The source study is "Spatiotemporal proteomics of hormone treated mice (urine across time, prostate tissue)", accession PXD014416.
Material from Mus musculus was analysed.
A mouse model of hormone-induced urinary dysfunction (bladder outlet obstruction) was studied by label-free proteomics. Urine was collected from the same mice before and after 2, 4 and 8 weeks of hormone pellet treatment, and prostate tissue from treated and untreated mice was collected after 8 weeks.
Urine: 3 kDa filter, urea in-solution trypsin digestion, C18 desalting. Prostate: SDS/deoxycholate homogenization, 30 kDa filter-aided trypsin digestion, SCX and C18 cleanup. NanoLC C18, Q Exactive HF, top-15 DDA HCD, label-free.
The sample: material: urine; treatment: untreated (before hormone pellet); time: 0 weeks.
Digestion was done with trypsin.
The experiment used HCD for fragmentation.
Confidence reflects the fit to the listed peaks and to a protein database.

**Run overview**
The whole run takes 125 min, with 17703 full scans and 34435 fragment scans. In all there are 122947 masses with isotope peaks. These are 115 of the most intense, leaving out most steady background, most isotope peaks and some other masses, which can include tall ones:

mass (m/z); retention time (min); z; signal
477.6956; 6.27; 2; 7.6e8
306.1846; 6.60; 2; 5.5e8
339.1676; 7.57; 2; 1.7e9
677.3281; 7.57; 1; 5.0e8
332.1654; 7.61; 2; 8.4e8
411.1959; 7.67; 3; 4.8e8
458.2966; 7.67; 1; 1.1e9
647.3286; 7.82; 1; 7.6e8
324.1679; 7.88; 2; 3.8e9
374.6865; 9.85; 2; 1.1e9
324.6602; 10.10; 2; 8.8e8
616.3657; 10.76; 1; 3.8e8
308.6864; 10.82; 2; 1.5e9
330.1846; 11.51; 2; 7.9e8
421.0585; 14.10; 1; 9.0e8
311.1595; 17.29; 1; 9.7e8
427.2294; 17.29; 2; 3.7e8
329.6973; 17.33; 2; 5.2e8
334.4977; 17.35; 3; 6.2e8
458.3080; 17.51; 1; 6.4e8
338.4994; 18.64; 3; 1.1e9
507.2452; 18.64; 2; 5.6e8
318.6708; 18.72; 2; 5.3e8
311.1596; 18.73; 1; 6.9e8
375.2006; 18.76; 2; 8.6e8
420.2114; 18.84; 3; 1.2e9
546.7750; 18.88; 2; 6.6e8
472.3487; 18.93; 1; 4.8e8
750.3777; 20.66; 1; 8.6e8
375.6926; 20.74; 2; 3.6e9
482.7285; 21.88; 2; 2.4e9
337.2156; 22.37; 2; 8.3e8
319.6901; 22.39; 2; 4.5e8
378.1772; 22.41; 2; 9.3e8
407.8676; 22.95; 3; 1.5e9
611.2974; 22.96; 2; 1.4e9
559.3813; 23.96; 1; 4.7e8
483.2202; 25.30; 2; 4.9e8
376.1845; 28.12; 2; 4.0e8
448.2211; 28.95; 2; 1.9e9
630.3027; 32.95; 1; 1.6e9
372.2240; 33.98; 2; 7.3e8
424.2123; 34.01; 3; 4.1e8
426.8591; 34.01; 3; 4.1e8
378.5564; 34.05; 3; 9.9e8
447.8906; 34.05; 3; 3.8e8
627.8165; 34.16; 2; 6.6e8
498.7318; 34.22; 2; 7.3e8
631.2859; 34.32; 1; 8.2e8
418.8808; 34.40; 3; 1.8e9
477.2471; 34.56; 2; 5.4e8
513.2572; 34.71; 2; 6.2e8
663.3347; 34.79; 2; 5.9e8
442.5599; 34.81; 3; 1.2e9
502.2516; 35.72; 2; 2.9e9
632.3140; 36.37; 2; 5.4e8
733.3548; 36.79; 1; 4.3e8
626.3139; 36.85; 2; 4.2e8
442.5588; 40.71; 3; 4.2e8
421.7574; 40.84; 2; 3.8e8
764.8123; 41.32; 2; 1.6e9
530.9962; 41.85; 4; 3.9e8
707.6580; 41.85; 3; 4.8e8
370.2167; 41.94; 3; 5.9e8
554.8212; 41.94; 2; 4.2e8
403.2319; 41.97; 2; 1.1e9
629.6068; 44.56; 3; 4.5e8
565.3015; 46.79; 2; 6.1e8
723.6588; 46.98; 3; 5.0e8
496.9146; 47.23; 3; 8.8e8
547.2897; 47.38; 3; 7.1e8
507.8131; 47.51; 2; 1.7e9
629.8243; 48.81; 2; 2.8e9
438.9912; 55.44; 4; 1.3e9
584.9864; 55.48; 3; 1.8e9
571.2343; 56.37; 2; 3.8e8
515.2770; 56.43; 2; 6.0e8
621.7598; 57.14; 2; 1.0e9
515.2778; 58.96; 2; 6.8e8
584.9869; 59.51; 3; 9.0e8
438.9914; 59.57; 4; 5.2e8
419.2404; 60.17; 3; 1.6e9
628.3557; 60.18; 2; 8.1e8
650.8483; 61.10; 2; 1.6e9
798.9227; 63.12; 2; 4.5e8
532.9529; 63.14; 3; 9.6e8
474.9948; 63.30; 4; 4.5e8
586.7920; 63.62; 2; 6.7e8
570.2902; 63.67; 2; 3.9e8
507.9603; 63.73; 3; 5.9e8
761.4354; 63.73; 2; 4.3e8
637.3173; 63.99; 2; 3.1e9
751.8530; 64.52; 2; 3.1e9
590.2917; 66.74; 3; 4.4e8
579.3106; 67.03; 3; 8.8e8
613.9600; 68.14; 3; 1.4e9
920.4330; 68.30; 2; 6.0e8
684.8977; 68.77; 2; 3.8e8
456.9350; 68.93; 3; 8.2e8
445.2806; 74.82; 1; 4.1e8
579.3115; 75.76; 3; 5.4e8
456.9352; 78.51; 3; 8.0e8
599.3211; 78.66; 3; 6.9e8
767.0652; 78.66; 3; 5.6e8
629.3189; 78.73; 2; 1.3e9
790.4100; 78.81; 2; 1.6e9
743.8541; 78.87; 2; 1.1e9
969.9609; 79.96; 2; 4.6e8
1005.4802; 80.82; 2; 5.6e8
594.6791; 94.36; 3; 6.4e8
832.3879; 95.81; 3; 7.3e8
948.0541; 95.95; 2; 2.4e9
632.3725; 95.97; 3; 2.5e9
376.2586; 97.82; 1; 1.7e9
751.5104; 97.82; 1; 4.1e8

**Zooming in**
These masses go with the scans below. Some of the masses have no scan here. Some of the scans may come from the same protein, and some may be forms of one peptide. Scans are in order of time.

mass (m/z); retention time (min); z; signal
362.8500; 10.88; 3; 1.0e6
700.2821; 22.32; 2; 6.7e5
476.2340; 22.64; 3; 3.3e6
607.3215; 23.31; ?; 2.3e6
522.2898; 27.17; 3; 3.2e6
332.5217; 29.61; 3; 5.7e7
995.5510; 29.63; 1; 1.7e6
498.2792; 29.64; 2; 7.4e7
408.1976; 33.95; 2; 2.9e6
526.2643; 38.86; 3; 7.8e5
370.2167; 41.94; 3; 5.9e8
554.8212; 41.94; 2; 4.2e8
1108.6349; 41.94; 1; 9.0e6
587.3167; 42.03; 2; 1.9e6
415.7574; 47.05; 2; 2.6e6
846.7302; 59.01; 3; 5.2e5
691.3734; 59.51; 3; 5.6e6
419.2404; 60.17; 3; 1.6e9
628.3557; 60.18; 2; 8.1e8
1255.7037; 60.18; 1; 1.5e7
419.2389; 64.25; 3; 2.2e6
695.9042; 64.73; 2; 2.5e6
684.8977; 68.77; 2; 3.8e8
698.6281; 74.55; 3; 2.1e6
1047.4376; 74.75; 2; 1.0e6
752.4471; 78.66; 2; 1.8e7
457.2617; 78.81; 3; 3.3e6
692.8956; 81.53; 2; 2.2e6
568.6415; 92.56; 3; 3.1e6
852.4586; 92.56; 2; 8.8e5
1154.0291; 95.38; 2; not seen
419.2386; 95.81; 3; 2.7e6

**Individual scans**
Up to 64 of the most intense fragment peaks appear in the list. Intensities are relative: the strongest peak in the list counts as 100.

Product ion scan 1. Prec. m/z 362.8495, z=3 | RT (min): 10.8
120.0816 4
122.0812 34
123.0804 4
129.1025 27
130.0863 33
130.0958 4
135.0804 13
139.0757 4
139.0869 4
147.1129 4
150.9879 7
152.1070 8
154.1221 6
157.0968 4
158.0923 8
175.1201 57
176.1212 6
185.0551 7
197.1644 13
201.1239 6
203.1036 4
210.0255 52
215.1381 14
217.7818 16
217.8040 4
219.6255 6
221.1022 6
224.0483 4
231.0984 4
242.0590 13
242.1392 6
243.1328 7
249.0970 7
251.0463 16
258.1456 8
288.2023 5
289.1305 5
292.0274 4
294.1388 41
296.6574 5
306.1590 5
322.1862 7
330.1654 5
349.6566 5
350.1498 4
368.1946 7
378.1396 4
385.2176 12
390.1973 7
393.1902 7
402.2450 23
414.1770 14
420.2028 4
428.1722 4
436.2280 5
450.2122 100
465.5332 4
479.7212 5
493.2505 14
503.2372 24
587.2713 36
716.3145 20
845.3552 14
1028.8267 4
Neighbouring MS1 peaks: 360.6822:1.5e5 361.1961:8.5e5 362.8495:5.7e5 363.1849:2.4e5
What each peak is:
ion	m/z
y1	175.1201
y4	587.2713
y4++	294.1388
y5	716.3145
y6	845.3552
y7++	479.7212
y1-NH3	158.0923
y5-H2O++	349.6566
y5-NH3++	350.1498
y6-H2O++	414.1770
y1 13C	176.1212
Ranking:
1) KLEEM(+15.99)HQR | low
2) KLEEHM(+15.99)QR | low
The order of two neighbouring residues is in doubt.

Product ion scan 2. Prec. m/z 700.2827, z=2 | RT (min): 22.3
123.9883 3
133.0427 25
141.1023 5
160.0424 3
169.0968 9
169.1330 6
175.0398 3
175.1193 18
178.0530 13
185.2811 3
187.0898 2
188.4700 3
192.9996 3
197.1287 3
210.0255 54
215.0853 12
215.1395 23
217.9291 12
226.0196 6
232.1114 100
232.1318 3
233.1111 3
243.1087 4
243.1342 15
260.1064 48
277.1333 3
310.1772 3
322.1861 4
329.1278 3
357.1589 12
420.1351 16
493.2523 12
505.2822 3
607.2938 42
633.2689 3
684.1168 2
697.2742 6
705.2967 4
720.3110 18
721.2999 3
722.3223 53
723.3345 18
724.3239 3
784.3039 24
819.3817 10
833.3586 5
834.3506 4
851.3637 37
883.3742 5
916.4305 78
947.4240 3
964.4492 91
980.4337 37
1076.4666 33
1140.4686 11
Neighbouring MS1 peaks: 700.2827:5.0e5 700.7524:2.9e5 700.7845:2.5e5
What each peak is:
ion	m/z
y1	175.1193
y5	697.2742
y6	784.3039
y7	883.3742
y8	980.4337
y9	1140.4686
b2	260.1064
b3	420.1351
y6-CH4SO	720.3110
y7-CH4SO	819.3817
y8-CH4SO	916.4305
y9-CH4SO	1076.4666
a1	133.0427
a2	232.1114
VC(+57.02)P internal	357.1589
Ranking:
1) C(+57.02)VC(+57.02)PVSNTM(+15.99)C(+57.02)R | very high

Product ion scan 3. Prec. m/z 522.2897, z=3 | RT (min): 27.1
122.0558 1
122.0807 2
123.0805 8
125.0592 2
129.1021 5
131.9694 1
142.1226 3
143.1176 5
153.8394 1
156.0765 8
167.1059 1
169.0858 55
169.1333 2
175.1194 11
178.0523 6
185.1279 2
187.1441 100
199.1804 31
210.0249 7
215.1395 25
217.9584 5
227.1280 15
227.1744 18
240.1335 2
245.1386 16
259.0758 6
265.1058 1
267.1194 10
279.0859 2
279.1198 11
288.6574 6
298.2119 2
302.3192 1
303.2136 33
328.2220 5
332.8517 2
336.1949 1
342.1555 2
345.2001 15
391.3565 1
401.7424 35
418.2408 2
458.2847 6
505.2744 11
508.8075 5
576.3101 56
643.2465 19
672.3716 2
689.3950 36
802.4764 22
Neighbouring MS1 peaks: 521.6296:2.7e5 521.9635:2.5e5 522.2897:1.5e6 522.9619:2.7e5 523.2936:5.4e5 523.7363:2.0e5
What each peak is:
ion	m/z
y1	175.1194
b5	576.3101
b6	689.3950
b7	802.4764
Ranking:
1) IDISFLLDVSSLSR | very low

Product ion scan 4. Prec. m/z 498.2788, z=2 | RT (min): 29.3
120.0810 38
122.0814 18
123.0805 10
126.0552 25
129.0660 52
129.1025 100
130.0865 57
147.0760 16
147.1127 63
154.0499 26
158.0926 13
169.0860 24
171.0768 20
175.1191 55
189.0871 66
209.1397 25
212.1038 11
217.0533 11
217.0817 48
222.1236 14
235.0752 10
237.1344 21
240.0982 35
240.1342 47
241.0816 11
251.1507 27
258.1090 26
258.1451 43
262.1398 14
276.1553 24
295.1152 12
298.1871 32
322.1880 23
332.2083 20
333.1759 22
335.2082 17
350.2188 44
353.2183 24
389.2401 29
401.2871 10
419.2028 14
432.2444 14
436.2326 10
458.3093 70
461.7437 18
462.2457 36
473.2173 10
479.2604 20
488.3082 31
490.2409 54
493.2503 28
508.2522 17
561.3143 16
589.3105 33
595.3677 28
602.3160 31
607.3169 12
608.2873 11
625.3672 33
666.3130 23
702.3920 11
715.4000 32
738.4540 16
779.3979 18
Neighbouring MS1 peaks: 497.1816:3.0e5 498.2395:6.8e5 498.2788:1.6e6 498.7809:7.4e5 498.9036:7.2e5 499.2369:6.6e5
What each peak is:
ion	m/z
y1	147.1127
y2	276.1553
y3	389.2401
y4	488.3082
y5	625.3672
y6	738.4540
b2	258.1090
b4	508.2522
b5	607.3169
y1-H2O	129.1025
y1-NH3	130.0865
y2-H2O	258.1451
b2-H2O	240.0982
b2-NH3	241.0816
b4-H2O	490.2409
b5-H2O	589.3105
b6-H2O	702.3920
IHV internal	350.2188
HVLE internal	479.2604
Ranking:
1) EQIHVLEK | very high

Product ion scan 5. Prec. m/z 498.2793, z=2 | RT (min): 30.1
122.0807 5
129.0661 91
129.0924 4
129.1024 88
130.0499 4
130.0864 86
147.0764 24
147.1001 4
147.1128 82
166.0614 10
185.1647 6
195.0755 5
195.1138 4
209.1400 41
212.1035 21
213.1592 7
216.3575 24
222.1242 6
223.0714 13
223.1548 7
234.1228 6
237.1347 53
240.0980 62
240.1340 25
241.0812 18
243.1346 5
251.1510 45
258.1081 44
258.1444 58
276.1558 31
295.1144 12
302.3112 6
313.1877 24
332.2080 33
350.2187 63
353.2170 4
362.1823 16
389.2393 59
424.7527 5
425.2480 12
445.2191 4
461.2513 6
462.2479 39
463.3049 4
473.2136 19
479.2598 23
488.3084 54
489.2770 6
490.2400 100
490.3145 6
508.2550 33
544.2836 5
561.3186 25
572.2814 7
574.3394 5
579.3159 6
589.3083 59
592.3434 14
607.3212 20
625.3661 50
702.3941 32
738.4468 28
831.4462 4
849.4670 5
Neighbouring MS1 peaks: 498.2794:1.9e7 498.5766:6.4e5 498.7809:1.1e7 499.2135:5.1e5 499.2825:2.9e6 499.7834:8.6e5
The same precursor as scan 4. The peaks in common include that scan's b4, b5, y1, y2, y3, y4, y5 and y6.
What each peak is:
ion	m/z
y1	147.1128
y2	276.1558
y3	389.2393
y4	488.3084
y5	625.3661
y5++	313.1877
y6	738.4468
b2	258.1081
b4	508.2550
b5	607.3212
y1-H2O	129.1024
y1-NH3	130.0864
y2-H2O	258.1444
y7-H2O++	424.7527
y7-NH3++	425.2480
b2-H2O	240.0980
b2-NH3	241.0812
b4-H2O	490.2400
b5-H2O	589.3083
b6-H2O	702.3941
prec-H2O++	489.2770
VL-CO internal	185.1647
HV-CO internal	209.1400
VL internal	213.1592
IH-CO internal	223.1548
HV internal	237.1347
LE internal	243.1346
IH internal	251.1510
IHV internal	350.2187
IHVL internal	463.3049
HVLE internal	479.2598
Ranking:
1) EQIHVLEK | very high

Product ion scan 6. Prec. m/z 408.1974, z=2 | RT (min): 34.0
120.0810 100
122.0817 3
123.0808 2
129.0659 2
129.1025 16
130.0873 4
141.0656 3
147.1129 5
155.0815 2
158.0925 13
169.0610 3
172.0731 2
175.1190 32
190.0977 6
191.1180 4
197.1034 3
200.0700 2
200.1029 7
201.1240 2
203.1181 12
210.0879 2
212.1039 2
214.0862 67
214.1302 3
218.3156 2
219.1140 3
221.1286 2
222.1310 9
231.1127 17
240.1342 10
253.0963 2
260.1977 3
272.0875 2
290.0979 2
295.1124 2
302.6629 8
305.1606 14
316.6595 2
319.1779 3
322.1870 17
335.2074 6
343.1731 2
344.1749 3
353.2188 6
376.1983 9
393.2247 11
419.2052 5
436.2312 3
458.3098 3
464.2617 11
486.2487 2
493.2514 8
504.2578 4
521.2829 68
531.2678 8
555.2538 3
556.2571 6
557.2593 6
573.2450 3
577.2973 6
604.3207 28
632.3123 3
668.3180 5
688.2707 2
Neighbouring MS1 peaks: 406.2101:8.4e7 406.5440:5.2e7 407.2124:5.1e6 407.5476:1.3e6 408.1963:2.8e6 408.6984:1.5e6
What each peak is:
ion	m/z
y1	175.1190
y2	322.1870
y3	393.2247
y4	464.2617
y5	521.2829
y6	668.3180
b2	295.1124
y1-NH3	158.0925
y2-NH3	305.1606
y3-NH3	376.1983
y5-NH3	504.2578
y6-CH4SO	604.3207
b2-CH4SO	231.1127
GA internal	129.0659
AF-CO internal	191.1180
GAA internal	200.1029
AF internal	219.1140
immonium F	120.0810
Ranking:
1) FM(+15.99)GAAFR | very high

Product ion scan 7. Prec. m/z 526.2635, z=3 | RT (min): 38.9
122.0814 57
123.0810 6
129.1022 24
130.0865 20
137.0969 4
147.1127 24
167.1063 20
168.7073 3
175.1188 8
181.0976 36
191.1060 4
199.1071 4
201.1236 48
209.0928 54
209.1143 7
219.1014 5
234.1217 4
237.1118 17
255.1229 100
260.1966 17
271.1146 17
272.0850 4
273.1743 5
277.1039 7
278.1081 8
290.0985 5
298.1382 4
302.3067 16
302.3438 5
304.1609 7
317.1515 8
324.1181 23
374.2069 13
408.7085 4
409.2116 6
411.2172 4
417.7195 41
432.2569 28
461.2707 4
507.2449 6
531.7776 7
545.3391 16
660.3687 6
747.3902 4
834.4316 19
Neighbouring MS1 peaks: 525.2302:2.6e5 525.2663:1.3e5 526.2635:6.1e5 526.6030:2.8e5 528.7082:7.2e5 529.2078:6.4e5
What each peak is:
ion	m/z
y1	175.1188
y3	432.2569
y5	660.3687
y6++	374.2069
y7	834.4316
y7++	417.7195
Ranking:
1) ERPSSWSSLDQ(+0.98)KR | low

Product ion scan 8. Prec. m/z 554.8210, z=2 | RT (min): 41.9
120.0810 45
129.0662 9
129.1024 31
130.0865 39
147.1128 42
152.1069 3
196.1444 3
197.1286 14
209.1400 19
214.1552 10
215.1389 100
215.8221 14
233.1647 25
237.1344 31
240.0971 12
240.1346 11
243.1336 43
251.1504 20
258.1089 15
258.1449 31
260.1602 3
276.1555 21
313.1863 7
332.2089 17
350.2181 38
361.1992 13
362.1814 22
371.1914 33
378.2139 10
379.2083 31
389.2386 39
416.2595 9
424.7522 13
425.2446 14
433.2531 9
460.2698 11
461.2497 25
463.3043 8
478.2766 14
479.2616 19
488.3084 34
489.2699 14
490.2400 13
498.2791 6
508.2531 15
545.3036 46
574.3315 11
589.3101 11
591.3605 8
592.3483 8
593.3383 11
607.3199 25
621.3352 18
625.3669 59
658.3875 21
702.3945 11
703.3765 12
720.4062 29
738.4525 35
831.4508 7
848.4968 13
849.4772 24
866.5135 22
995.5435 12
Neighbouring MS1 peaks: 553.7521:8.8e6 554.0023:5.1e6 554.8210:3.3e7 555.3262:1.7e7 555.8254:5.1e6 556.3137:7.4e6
Relative to scan 5, this peptide measures about 113.08 Da heavier. Recurring here: that scan's y1, y2, y3, y4, y5, y5++ and y6. Moved by the same mass: that scan's b2 to 371.1914 (b3 here), b4 to 621.3352 (b5 here), b5 to 720.4062 (b6 here).
What each peak is:
ion	m/z
y1	147.1128
y2	276.1555
y3	389.2386
y4	488.3084
y5	625.3669
y5++	313.1863
y6	738.4525
y7	866.5135
y8	995.5435
y8++	498.2791
b2	243.1336
b3	371.1914
b5	621.3352
b6	720.4062
y1-H2O	129.1024
y1-NH3	130.0865
y2-H2O	258.1449
y7-H2O	848.4968
y7-NH3	849.4772
y7-H2O++	424.7522
y7-NH3++	425.2446
y8-H2O++	489.2699
b6-H2O	702.3945
b6-NH3	703.3765
a2	215.1389
a5	593.3383
HV-CO internal	209.1400
HV internal	237.1344
EQ-H2O internal	240.0971
IH internal	251.1504
EQ internal	258.1089
IHV internal	350.2181
QIH internal	379.2083
IHVL internal	463.3043
QIHV internal	478.2766
HVLE internal	479.2616
EQIH internal	508.2531
Ranking:
1) LEQIHVLEK | very high

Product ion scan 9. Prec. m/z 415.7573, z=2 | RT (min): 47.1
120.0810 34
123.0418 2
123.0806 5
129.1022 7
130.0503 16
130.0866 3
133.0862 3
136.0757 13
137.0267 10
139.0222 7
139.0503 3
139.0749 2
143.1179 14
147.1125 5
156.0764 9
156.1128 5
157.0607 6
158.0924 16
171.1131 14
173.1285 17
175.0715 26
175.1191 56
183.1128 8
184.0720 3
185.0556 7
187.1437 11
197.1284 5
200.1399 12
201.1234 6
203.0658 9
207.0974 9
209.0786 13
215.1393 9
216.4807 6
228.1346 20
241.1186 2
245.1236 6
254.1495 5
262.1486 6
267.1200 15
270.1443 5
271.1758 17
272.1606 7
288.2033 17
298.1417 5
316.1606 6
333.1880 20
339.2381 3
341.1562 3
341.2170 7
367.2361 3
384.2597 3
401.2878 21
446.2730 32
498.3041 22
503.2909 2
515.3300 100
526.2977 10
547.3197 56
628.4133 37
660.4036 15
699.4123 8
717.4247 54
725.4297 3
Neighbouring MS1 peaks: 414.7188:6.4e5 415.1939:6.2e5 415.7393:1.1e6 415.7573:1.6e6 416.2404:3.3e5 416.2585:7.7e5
What each peak is:
ion	m/z
y1	175.1191
y2	262.1486
y3	333.1880
y4	446.2730
y5	547.3197
y6	660.4036
y7	717.4247
b2	171.1131
y1-NH3	158.0924
y2-NH3	245.1236
y3-NH3	316.1606
y7-H2O	699.4123
b4-H2O	367.2361
a2	143.1179
GLT-H2O internal	254.1495
GLT internal	272.1606
Ranking:
1) LGLTLASR | very high

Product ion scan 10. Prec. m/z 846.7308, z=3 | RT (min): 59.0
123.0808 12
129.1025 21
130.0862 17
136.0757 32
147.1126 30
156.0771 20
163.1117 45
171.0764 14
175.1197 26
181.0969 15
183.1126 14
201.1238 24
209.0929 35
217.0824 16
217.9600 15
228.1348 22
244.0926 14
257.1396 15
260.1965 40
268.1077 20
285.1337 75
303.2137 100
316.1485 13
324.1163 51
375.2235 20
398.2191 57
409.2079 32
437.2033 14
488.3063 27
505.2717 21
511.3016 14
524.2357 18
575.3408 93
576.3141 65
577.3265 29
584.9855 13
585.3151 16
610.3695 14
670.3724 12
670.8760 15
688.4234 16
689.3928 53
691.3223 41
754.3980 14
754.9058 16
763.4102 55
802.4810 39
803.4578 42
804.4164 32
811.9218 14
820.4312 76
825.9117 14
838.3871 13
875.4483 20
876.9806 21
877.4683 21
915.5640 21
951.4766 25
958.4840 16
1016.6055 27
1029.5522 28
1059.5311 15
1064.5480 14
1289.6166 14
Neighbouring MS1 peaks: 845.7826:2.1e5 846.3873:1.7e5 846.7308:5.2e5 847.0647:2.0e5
What each peak is:
ion	m/z
y1	147.1126
b2	285.1337
b3	398.2191
b4	511.3016
b5	610.3695
y1-H2O	129.1025
y1-NH3	130.0862
a2	257.1396
Ranking:
1) FHLIVNEEC(+57.02)TEM(+15.99)TLIGEETEK | low

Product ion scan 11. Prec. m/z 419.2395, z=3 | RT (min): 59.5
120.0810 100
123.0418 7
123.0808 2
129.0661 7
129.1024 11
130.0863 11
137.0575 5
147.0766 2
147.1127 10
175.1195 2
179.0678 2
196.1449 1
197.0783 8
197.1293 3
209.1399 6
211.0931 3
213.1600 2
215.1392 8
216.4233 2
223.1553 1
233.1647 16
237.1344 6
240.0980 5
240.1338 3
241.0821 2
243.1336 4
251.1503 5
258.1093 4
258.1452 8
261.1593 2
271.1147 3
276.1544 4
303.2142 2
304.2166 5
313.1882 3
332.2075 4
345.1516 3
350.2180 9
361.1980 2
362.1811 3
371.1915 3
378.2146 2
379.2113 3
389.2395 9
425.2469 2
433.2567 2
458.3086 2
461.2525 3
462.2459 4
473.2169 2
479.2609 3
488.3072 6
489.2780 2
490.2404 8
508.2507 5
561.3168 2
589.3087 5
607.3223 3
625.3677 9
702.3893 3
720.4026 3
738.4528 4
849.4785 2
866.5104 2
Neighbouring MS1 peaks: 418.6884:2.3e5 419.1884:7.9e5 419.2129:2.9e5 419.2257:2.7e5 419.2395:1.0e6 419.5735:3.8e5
Relative to scan 8, this peptide measures about 147.07 Da heavier. Recurring here: scan 8's y1, y2, y3, y4, y5, y5++, y6 and y7.
What each peak is:
ion	m/z
y1	147.1127
y2	276.1544
y3	389.2395
y4	488.3072
y5	625.3677
y5++	313.1882
y6	738.4528
y7	866.5104
b2	261.1593
y1-H2O	129.1024
y1-NH3	130.0863
y2-H2O	258.1452
y7-NH3++	425.2469
y8-H2O++	489.2780
a2	233.1647
HV-CO internal	209.1399
VL internal	213.1600
LE-CO internal	215.1392
IH-CO internal	223.1553
HV internal	237.1344
EQ-H2O internal	240.0980
LE internal	243.1336
IH internal	251.1503
EQ internal	258.1093
IHV internal	350.2180
LEQ internal	371.1915
QIH internal	379.2113
HVLE internal	479.2609
EQIH internal	508.2507
immonium F	120.0810
Ranking:
1) FLEQIHVLEK | very high

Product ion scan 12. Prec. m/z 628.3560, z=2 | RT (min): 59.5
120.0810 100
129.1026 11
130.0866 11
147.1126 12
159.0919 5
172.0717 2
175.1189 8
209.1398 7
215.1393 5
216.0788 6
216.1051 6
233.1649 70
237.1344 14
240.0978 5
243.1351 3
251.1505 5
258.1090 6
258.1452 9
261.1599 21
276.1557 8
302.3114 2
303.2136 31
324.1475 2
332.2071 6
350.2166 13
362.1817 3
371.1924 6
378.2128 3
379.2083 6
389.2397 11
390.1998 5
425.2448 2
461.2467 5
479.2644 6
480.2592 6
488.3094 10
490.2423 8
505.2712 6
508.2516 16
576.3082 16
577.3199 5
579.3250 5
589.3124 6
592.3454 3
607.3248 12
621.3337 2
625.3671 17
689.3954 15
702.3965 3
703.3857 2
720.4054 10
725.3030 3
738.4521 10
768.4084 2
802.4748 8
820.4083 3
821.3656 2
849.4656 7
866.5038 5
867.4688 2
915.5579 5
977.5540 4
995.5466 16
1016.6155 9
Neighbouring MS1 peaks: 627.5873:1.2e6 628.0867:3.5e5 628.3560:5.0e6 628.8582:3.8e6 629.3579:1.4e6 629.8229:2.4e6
The same neutral mass as scan 11, at another charge and at about the same time. The peaks in common include scan 11's b2, y1, y2, y3, y4, y5, y6 and y7.
What each peak is:
ion	m/z
y1	147.1126
y2	276.1557
y3	389.2397
y4	488.3094
y5	625.3671
y6	738.4521
y7	866.5038
y8	995.5466
b2	261.1599
b3	390.1998
b6	768.4084
b7	867.4688
y1-H2O	129.1026
y1-NH3	130.0866
y2-H2O	258.1452
y7-NH3++	425.2448
y8-H2O	977.5540
b7-H2O	849.4656
a2	233.1649
HV-CO internal	209.1398
LE-CO internal	215.1393
HV internal	237.1344
EQ-H2O internal	240.0978
LE internal	243.1351
IH internal	251.1505
EQ internal	258.1090
IHV internal	350.2166
LEQ internal	371.1924
QIH internal	379.2083
HVLE internal	479.2644
EQIH internal	508.2516
immonium F	120.0810
Ranking:
1) FLEQIHVLEK | very high

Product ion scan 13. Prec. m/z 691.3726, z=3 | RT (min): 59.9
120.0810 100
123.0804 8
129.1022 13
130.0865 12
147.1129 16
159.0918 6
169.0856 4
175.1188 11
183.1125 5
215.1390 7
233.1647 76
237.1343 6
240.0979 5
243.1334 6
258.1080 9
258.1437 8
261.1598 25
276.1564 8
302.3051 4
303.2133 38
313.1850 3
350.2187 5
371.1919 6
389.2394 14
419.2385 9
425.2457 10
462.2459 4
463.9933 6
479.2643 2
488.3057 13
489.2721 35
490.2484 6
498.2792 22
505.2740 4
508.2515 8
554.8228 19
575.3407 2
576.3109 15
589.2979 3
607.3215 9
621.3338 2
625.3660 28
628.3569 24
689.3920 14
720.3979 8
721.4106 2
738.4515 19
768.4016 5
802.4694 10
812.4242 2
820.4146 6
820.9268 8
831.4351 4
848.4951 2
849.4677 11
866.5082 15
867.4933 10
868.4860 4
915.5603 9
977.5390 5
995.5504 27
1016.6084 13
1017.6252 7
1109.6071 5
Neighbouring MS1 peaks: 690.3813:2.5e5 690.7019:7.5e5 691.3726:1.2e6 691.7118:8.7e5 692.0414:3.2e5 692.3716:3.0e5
Against scan 12, this peptide measures about 816.40 Da heavier. Recurring here: scan 12's y1, y2, y3, y4, y5, y6, y7 and y8.
What each peak is:
ion	m/z
y1	147.1129
y2	276.1564
y3	389.2394
y4	488.3057
y5	625.3660
y5++	313.1850
y6	738.4515
y7	866.5082
y8	995.5504
y8++	498.2792
y9++	554.8228
y10++	628.3569
y1-H2O	129.1022
y1-NH3	130.0865
y2-H2O	258.1437
y7-H2O	848.4951
y7-NH3++	425.2457
y8-H2O	977.5390
y8-H2O++	489.2721
LE-CO internal	215.1390
LF-CO internal	233.1647
HV internal	237.1343
EQ-H2O internal	240.0979
LE internal	243.1334
EQ internal	258.1080
LF internal	261.1598
IHV internal	350.2187
LEQ internal	371.1919
HVLE internal	479.2643
EQIH internal	508.2515
immonium F	120.0810
Ranking:
1) DNGNFRLFLEQIHVLEK | high

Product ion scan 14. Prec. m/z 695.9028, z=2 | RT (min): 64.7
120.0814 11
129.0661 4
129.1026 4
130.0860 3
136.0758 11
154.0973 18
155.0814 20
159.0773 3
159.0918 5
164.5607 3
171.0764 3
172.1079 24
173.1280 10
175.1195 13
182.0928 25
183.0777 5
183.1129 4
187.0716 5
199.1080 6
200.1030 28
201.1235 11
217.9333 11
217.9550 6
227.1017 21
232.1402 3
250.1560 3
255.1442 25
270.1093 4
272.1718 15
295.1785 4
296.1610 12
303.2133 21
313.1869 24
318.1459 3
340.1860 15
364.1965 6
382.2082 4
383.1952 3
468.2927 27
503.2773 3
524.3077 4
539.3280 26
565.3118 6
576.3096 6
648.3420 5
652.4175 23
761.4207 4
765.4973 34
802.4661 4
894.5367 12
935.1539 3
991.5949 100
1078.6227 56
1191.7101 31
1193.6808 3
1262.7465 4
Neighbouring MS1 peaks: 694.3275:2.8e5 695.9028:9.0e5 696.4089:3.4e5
What each peak is:
ion	m/z
y1	175.1195
y2	272.1718
y4	468.2927
y5	539.3280
y6	652.4175
y7	765.4973
y8	894.5367
y9	991.5949
y10	1078.6227
y11	1191.7101
y12	1262.7465
b2	200.1030
b3	313.1869
y2-NH3	255.1442
b2-H2O	182.0928
b2-NH3	183.0777
b3-H2O	295.1785
b3-NH3	296.1610
b4-H2O	382.2082
b4-NH3	383.1952
a2	172.1079
LS-CO internal	173.1280
LS-H2O internal	183.1129
PE-CO internal	199.1080
LS internal	201.1235
PE internal	227.1017
PEL internal	340.1860
PELLA internal	524.3077
Ranking:
1) QALSPELLAPVPR | very high

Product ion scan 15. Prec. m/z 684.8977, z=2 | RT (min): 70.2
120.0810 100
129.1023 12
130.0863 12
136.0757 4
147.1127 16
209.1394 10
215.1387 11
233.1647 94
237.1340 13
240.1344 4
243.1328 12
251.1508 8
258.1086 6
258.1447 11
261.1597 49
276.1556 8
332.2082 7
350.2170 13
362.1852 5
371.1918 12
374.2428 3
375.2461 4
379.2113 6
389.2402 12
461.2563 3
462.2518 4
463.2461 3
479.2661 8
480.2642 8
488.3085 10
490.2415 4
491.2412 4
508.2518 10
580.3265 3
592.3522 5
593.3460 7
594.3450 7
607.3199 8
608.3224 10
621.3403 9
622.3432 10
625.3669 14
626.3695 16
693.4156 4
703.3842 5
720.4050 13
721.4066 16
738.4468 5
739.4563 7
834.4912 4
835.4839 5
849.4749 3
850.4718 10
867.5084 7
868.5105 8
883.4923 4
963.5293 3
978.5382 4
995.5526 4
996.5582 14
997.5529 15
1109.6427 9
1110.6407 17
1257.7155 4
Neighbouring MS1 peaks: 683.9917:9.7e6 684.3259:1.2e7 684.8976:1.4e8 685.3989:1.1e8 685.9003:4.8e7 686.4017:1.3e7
Compared with scan 12, this peptide measures about 113.08 Da heavier. Recurring here: scan 12's y1, y2, y3, y4, y5, y6 and y8. Shifted by that mass: scan 12's b2 to 374.2428 (b3 here).
What each peak is:
ion	m/z
y1	147.1127
y2	276.1556
y3	389.2402
y4	488.3085
y5	625.3669
y6	738.4468
y8	995.5526
b2	261.1597
b3	374.2428
y1-H2O	129.1023
y1-NH3	130.0863
y2-H2O	258.1447
y7-NH3	849.4749
b8-NH3	963.5293
a2	233.1647
HV-CO internal	209.1394
LE-CO internal	215.1387
HV internal	237.1340
LE internal	243.1328
IH internal	251.1508
EQ internal	258.1086
IHV internal	350.2170
LEQ internal	371.1918
QIH internal	379.2113
EQIH internal	508.2518
immonium F	120.0810
Ranking:
1) LFLEQIHVLEK | very high

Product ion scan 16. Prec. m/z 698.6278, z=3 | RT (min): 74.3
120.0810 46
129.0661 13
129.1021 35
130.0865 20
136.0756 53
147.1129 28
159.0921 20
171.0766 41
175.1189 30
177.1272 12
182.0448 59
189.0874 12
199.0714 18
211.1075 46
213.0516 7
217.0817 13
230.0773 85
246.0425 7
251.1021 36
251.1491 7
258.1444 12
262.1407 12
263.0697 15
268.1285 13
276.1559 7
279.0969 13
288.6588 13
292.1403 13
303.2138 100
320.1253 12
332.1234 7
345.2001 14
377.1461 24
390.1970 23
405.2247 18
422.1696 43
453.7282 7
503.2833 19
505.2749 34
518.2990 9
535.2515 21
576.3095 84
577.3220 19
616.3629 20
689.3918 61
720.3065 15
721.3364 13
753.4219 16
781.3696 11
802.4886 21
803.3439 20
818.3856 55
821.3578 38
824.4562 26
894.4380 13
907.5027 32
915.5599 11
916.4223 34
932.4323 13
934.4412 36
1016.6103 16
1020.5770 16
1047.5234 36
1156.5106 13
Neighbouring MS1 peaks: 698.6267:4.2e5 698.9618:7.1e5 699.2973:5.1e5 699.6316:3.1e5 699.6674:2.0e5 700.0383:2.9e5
What each peak is:
ion	m/z
y1	147.1129
y2	262.1407
y3	422.1696
y4	535.2515
y4++	268.1285
y5	721.3364
y6	818.3856
y7	932.4323
y9	1156.5106
y15++	916.4223
b2	263.0697
y1-H2O	129.1021
y1-NH3	130.0865
b2-CH4SO	199.0714
DGF internal	320.1253
immonium F	120.0810
immonium W	159.0921
Ranking:
1) DM(+15.99)QDGFDISHNPWIC(+57.02)DK | very high

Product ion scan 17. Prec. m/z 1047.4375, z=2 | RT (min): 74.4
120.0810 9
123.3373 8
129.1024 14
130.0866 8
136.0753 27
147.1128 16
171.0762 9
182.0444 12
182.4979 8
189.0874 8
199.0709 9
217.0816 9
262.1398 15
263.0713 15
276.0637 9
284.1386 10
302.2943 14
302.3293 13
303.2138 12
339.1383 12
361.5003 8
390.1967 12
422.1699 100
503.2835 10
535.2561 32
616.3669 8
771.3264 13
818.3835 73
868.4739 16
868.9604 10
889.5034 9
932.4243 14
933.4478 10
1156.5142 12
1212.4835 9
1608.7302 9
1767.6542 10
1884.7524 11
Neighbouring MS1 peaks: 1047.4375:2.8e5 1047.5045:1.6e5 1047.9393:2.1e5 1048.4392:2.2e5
Same neutral mass as scan 16, at another charge and at about the same time. Shared peaks include scan 16's b2, y1, y2, y3, y4, y6, y7 and y9.
What each peak is:
ion	m/z
y1	147.1128
y2	262.1398
y3	422.1699
y4	535.2561
y6	818.3835
y7	932.4243
y9	1156.5142
b2	263.0713
y1-H2O	129.1024
y1-NH3	130.0866
b2-CH4SO	199.0709
b11-CH4SO	1212.4835
C(+57.02)D internal	276.0637
PW internal	284.1386
SHN internal	339.1383
immonium F	120.0810
Ranking:
1) DM(+15.99)QDGFDISHNPWIC(+57.02)DK | very high

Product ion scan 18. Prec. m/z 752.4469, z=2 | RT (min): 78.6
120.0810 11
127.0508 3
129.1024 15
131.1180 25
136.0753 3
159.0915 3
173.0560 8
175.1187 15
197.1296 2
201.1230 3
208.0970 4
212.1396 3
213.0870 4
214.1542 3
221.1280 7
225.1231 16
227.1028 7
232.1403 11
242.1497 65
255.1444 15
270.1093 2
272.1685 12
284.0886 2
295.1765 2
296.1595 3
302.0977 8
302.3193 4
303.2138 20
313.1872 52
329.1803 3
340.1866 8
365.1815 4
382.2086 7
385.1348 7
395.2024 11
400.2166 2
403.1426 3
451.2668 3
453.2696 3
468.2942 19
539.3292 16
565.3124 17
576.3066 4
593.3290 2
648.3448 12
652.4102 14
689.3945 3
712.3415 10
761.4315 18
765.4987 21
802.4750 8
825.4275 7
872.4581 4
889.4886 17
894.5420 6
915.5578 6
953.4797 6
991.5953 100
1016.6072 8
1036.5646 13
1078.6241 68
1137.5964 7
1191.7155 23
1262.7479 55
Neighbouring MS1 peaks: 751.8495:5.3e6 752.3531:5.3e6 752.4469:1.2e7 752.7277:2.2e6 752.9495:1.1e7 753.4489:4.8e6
Compared with scan 14, the neutral mass is about 113.09 Da heavier. The peaks in common include scan 14's y5, y6, y7, y8, y9, y10, y11 and y12. Moved by the same mass: that scan's b2 to 313.1872 (b3 here).
What each peak is:
ion	m/z
y1	175.1187
y2	272.1685
y4	468.2942
y5	539.3292
y6	652.4102
y7	765.4987
y8	894.5420
y9	991.5953
y10	1078.6241
y11	1191.7155
y12	1262.7479
b2	242.1497
b3	313.1872
y2-NH3	255.1444
y4-NH3	451.2668
b2-NH3	225.1231
b3-H2O	295.1765
b3-NH3	296.1595
b6-NH3	593.3290
a2	214.1542
PV internal	197.1296
LS internal	201.1230
PE internal	227.1028
PEL internal	340.1866
QALS internal	400.2166
PELL internal	453.2696
Ranking:
1) LQALSPELLAPVPR | very high
Probable second peptide in the scan: DGETFQLM(+15.99)GLYGR, charge 2, m/z 751.85; its peaks: b2 173.0560, y2 232.1403, b3 302.0977, y3 395.2024, y5 565.3124, y6 712.3415, y7 825.4275

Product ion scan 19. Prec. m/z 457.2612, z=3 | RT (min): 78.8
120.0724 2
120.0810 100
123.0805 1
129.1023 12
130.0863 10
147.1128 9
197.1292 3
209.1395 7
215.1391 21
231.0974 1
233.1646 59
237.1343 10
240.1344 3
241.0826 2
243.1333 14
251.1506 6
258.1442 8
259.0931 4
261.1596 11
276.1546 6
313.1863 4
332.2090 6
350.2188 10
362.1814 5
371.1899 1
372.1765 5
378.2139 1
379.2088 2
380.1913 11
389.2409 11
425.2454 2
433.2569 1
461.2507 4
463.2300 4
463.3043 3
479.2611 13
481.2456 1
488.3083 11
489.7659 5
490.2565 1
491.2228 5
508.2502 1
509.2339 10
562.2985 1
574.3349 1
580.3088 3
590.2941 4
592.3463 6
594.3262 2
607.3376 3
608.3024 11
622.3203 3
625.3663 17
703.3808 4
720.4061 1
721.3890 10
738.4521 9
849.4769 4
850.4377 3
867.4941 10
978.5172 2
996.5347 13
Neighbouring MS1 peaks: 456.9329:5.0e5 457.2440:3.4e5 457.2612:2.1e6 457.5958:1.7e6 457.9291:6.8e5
Against scan 15, this peptide measures about 0.98 Da heavier. Shared peaks include that scan's b2, y1, y2, y3, y4, y5 and y6. Moved by the same mass: scan 15's y8 to 996.5347.
What each peak is:
ion	m/z
y1	147.1128
y2	276.1546
y3	389.2409
y4	488.3083
y5	625.3663
y5++	313.1863
y6	738.4521
y7	867.4941
y8	996.5347
b2	261.1596
y1-H2O	129.1023
y1-NH3	130.0863
y2-H2O	258.1442
y7-H2O	849.4769
y7-H2O++	425.2454
y8-H2O	978.5172
y8-H2O++	489.7659
y8-NH3++	490.2565
a2	233.1646
HV-CO internal	209.1395
LE-CO internal	215.1391
EQ(+0.98)-CO internal	231.0974
HV internal	237.1343
EQ(+0.98)-H2O internal	241.0826
LE internal	243.1333
IH internal	251.1506
EQ(+0.98) internal	259.0931
IHV internal	350.2188
LEQ(+0.98) internal	372.1765
Q(+0.98)IH internal	380.1913
IHVL internal	463.3043
Q(+0.98)IHV internal	479.2611
EQ(+0.98)IH internal	509.2339
immonium F	120.0810
Ranking:
1) LFLEQ(+0.98)IHVLEK | very high

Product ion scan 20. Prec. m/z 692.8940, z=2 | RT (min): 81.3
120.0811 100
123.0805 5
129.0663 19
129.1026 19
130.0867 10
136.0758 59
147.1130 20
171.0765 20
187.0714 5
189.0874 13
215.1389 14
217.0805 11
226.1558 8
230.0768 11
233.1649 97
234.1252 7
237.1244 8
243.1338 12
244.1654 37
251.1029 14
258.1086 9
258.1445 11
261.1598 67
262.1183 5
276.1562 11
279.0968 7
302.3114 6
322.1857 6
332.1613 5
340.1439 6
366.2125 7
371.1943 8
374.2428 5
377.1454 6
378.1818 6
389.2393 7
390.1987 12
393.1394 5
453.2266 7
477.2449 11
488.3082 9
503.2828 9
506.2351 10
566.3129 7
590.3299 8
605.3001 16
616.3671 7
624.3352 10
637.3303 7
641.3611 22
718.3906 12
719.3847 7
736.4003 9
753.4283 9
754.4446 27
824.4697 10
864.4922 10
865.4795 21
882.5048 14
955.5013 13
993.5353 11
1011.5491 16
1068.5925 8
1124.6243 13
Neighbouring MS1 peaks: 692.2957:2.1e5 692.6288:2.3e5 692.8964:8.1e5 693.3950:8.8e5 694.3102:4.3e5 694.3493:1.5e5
Compared with scan 15, the neutral mass is about 15.99 Da heavier. Shared peaks include that scan's b2, b3, y1, y2, y3 and y4. Shifted by that mass: scan 15's y5 to 641.3611, y6 to 754.4446, y8 to 1011.5491.
What each peak is:
ion	m/z
y1	147.1130
y2	276.1562
y3	389.2393
y4	488.3082
y5	641.3611
y6	754.4446
y7	882.5048
y8	1011.5491
y9	1124.6243
b2	261.1598
b3	374.2428
b4	503.2828
y1-H2O	129.1026
y1-NH3	130.0867
y2-H2O	258.1445
y5-NH3	624.3352
y7-H2O	864.4922
y7-NH3	865.4795
y8-H2O	993.5353
a2	233.1649
LE-CO internal	215.1389
LE internal	243.1338
EQ internal	258.1086
IH(+15.99)V internal	366.2125
LEQ internal	371.1943
immonium F	120.0811
Ranking:
1) LFLEQIH(+15.99)VLEK | high

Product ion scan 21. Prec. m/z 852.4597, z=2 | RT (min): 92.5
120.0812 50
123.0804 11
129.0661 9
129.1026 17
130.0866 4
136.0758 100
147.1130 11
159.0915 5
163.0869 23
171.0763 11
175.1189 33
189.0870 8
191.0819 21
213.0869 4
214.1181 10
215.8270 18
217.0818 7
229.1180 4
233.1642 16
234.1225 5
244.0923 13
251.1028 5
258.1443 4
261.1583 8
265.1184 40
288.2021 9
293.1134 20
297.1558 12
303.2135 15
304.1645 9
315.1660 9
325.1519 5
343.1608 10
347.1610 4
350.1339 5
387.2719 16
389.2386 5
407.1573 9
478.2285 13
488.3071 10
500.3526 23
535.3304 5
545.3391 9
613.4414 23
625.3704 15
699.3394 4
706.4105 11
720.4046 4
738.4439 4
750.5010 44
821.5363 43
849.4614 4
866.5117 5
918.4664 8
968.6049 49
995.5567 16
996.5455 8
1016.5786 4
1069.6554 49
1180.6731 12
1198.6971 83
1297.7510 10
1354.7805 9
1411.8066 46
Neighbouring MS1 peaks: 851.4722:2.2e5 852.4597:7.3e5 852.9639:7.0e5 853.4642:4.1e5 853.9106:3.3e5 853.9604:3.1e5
What each peak is:
ion	m/z
y1	175.1189
y2	288.2021
y3	387.2719
y4	500.3526
y5	613.4414
y6	750.5010
y7	821.5363
y8	968.6049
y9	1069.6554
y9++	535.3304
y10	1198.6971
y11	1297.7510
y12	1354.7805
y13	1411.8066
y13++	706.4105
b2	293.1134
b3	350.1339
b4	407.1573
y10-H2O	1180.6731
a2	265.1184
GGV internal	214.1181
VE internal	229.1180
EGG internal	244.0923
EGGV internal	343.1608
immonium F	120.0812
immonium Y	136.0758
Ranking:
1) YEGGVETFAHLIVLR | very high

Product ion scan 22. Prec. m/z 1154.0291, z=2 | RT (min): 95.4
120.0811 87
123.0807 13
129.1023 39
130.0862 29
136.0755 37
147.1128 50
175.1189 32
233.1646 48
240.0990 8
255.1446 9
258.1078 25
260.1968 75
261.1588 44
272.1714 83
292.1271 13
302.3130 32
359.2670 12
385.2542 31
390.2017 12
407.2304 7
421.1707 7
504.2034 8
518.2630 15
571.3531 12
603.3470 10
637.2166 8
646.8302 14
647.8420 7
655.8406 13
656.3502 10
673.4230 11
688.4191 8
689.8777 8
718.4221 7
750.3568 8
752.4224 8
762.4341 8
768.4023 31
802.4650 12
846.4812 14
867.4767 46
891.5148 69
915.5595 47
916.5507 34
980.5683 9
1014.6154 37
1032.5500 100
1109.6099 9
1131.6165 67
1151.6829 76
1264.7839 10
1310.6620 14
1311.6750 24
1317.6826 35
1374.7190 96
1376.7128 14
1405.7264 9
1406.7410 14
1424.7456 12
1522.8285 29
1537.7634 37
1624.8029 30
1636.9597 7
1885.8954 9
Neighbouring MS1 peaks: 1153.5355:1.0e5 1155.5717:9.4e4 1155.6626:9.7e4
What each peak is:
ion	m/z
y1	175.1189
y2	272.1714
y3	385.2542
y5	571.3531
y6	718.4221
y7	846.4812
y9	1032.5500
y10	1131.6165
y11	1317.6826
y12	1374.7190
y13	1537.7634
y14	1624.8029
y16	1885.8954
b3	292.1271
b4	421.1707
y2-NH3	255.1446
b5-H2O	504.2034
EQ-H2O internal	240.0990
EQ internal	258.1078
immonium F	120.0811
immonium Y	136.0755
Ranking:
1) SGFETC(+57.02)SYGWVGEQFSVIPR isolated at M+1 | very high

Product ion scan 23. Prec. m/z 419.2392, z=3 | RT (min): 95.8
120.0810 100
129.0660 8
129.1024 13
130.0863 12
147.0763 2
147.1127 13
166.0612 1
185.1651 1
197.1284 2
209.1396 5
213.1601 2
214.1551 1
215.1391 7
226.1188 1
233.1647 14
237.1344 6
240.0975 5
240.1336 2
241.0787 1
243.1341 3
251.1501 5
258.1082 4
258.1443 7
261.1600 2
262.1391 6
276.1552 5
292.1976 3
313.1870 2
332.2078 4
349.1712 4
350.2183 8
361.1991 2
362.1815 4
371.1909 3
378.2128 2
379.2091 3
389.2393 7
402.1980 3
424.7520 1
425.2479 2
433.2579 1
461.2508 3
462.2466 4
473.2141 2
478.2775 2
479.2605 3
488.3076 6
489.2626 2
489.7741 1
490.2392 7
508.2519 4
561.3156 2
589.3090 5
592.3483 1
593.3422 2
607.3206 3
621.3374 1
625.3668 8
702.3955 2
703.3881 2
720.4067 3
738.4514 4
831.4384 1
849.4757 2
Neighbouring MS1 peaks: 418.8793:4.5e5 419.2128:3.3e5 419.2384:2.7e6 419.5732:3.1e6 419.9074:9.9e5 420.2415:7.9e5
The same precursor as scan 11, but 36 min later. The peaks in common include that scan's b2, y1, y2, y3, y4, y5, y5++ and y6.
What each peak is:
ion	m/z
y1	147.1127
y2	276.1552
y3	389.2393
y4	488.3076
y5	625.3668
y5++	313.1870
y6	738.4514
b2	261.1600
y1-H2O	129.1024
y1-NH3	130.0863
y2-H2O	258.1443
y7-H2O++	424.7520
y7-NH3++	425.2479
a2	233.1647
VL-CO internal	185.1651
HV-CO internal	209.1396
VL internal	213.1601
LE-CO internal	215.1391
HV internal	237.1344
EQ-H2O internal	240.0975
LE internal	243.1341
IH internal	251.1501
EQ internal	258.1082
IHV internal	350.2183
LEQ internal	371.1909
QIH internal	379.2091
QIHV internal	478.2775
HVLE internal	479.2605
EQIH internal	508.2519
immonium F	120.0810
Ranking:
1) FLEQIHVLEK | very high

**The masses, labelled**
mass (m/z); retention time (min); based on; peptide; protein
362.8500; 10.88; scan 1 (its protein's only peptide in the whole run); KLEEM(+15.99)HQR (uncertain); Sclt1, if the peptide is right (rests on one peptide)
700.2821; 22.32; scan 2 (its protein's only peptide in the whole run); C(+57.02)VC(+57.02)PVSNTM(+15.99)C(+57.02)R; Efemp1 (rests on one peptide)
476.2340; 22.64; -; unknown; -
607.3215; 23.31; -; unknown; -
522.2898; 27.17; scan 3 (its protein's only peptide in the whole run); IDISFLLDVSSLSR (only a guess); Itga4, if the peptide is right (rests on one peptide)
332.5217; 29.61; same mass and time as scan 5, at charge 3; EQIHVLEK; Mup2
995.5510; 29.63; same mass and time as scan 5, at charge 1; EQIHVLEK; Mup2
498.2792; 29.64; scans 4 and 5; EQIHVLEK; Mup2
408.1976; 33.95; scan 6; FM(+15.99)GAAFR; Orm1
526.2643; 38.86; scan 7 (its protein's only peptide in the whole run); ERPSSWSSLDQ(+0.98)KR (uncertain); Shroom3, if the peptide is right (rests on one peptide)
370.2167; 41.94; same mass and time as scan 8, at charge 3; LEQIHVLEK; Mup2
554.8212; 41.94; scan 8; LEQIHVLEK; Mup2
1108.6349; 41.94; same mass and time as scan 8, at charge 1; LEQIHVLEK; Mup2
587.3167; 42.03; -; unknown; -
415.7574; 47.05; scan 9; LGLTLASR; Lyve1
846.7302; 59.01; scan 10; FHLIVNEEC(+57.02)TEM(+15.99)TLIGEETEK (only a guess); -
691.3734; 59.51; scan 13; DNGNFRLFLEQIHVLEK; Mup2
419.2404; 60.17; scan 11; FLEQIHVLEK; Mup2
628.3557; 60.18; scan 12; FLEQIHVLEK; Mup2
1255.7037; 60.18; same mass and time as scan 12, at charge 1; FLEQIHVLEK; Mup2
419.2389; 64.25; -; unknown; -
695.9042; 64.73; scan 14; QALSPELLAPVPR; Lrg1
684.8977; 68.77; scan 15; LFLEQIHVLEK; Mup2
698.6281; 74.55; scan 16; DM(+15.99)QDGFDISHNPWIC(+57.02)DK; Lrg1
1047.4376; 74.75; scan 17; DM(+15.99)QDGFDISHNPWIC(+57.02)DK; Lrg1
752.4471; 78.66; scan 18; LQALSPELLAPVPR; Lrg1
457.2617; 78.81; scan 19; LFLEQ(+0.98)IHVLEK; Mup2
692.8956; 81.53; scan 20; LFLEQIH(+15.99)VLEK; Mup2
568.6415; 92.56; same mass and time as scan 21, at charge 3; YEGGVETFAHLIVLR; Orm1
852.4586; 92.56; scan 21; YEGGVETFAHLIVLR; Orm1
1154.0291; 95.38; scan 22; SGFETC(+57.02)SYGWVGEQFSVIPR isolated at M+1; Lyve1
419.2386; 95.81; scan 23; FLEQIHVLEK; Mup2

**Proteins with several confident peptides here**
- Scans 4, 5, 8, 11, 12, 13, 15, 19, 20 and 23: 5 peptides of Major urinary protein 2 (Mup2, P11589). These scans cover residues 52-68 of its 180 residues.
- Scans 6 and 21: 2 peptides of Alpha-1-acid glycoprotein 1 (Orm1, Q60590). These scans cover residues 46-52 and 110-124 of its 207 residues.
- Scans 9 and 22: 2 peptides of Lymphatic vessel endothelial hyaluronic acid receptor 1 (Lyve1, Q8BHC0). These scans cover residues 63-70 and 79-98 of its 318 residues.
- Scans 14, 16, 17 and 18: 3 peptides of Leucine-rich HEV glycoprotein (Lrg1, Q91XL1). These scans cover residues 97-110 and 282-298 of its 342 residues.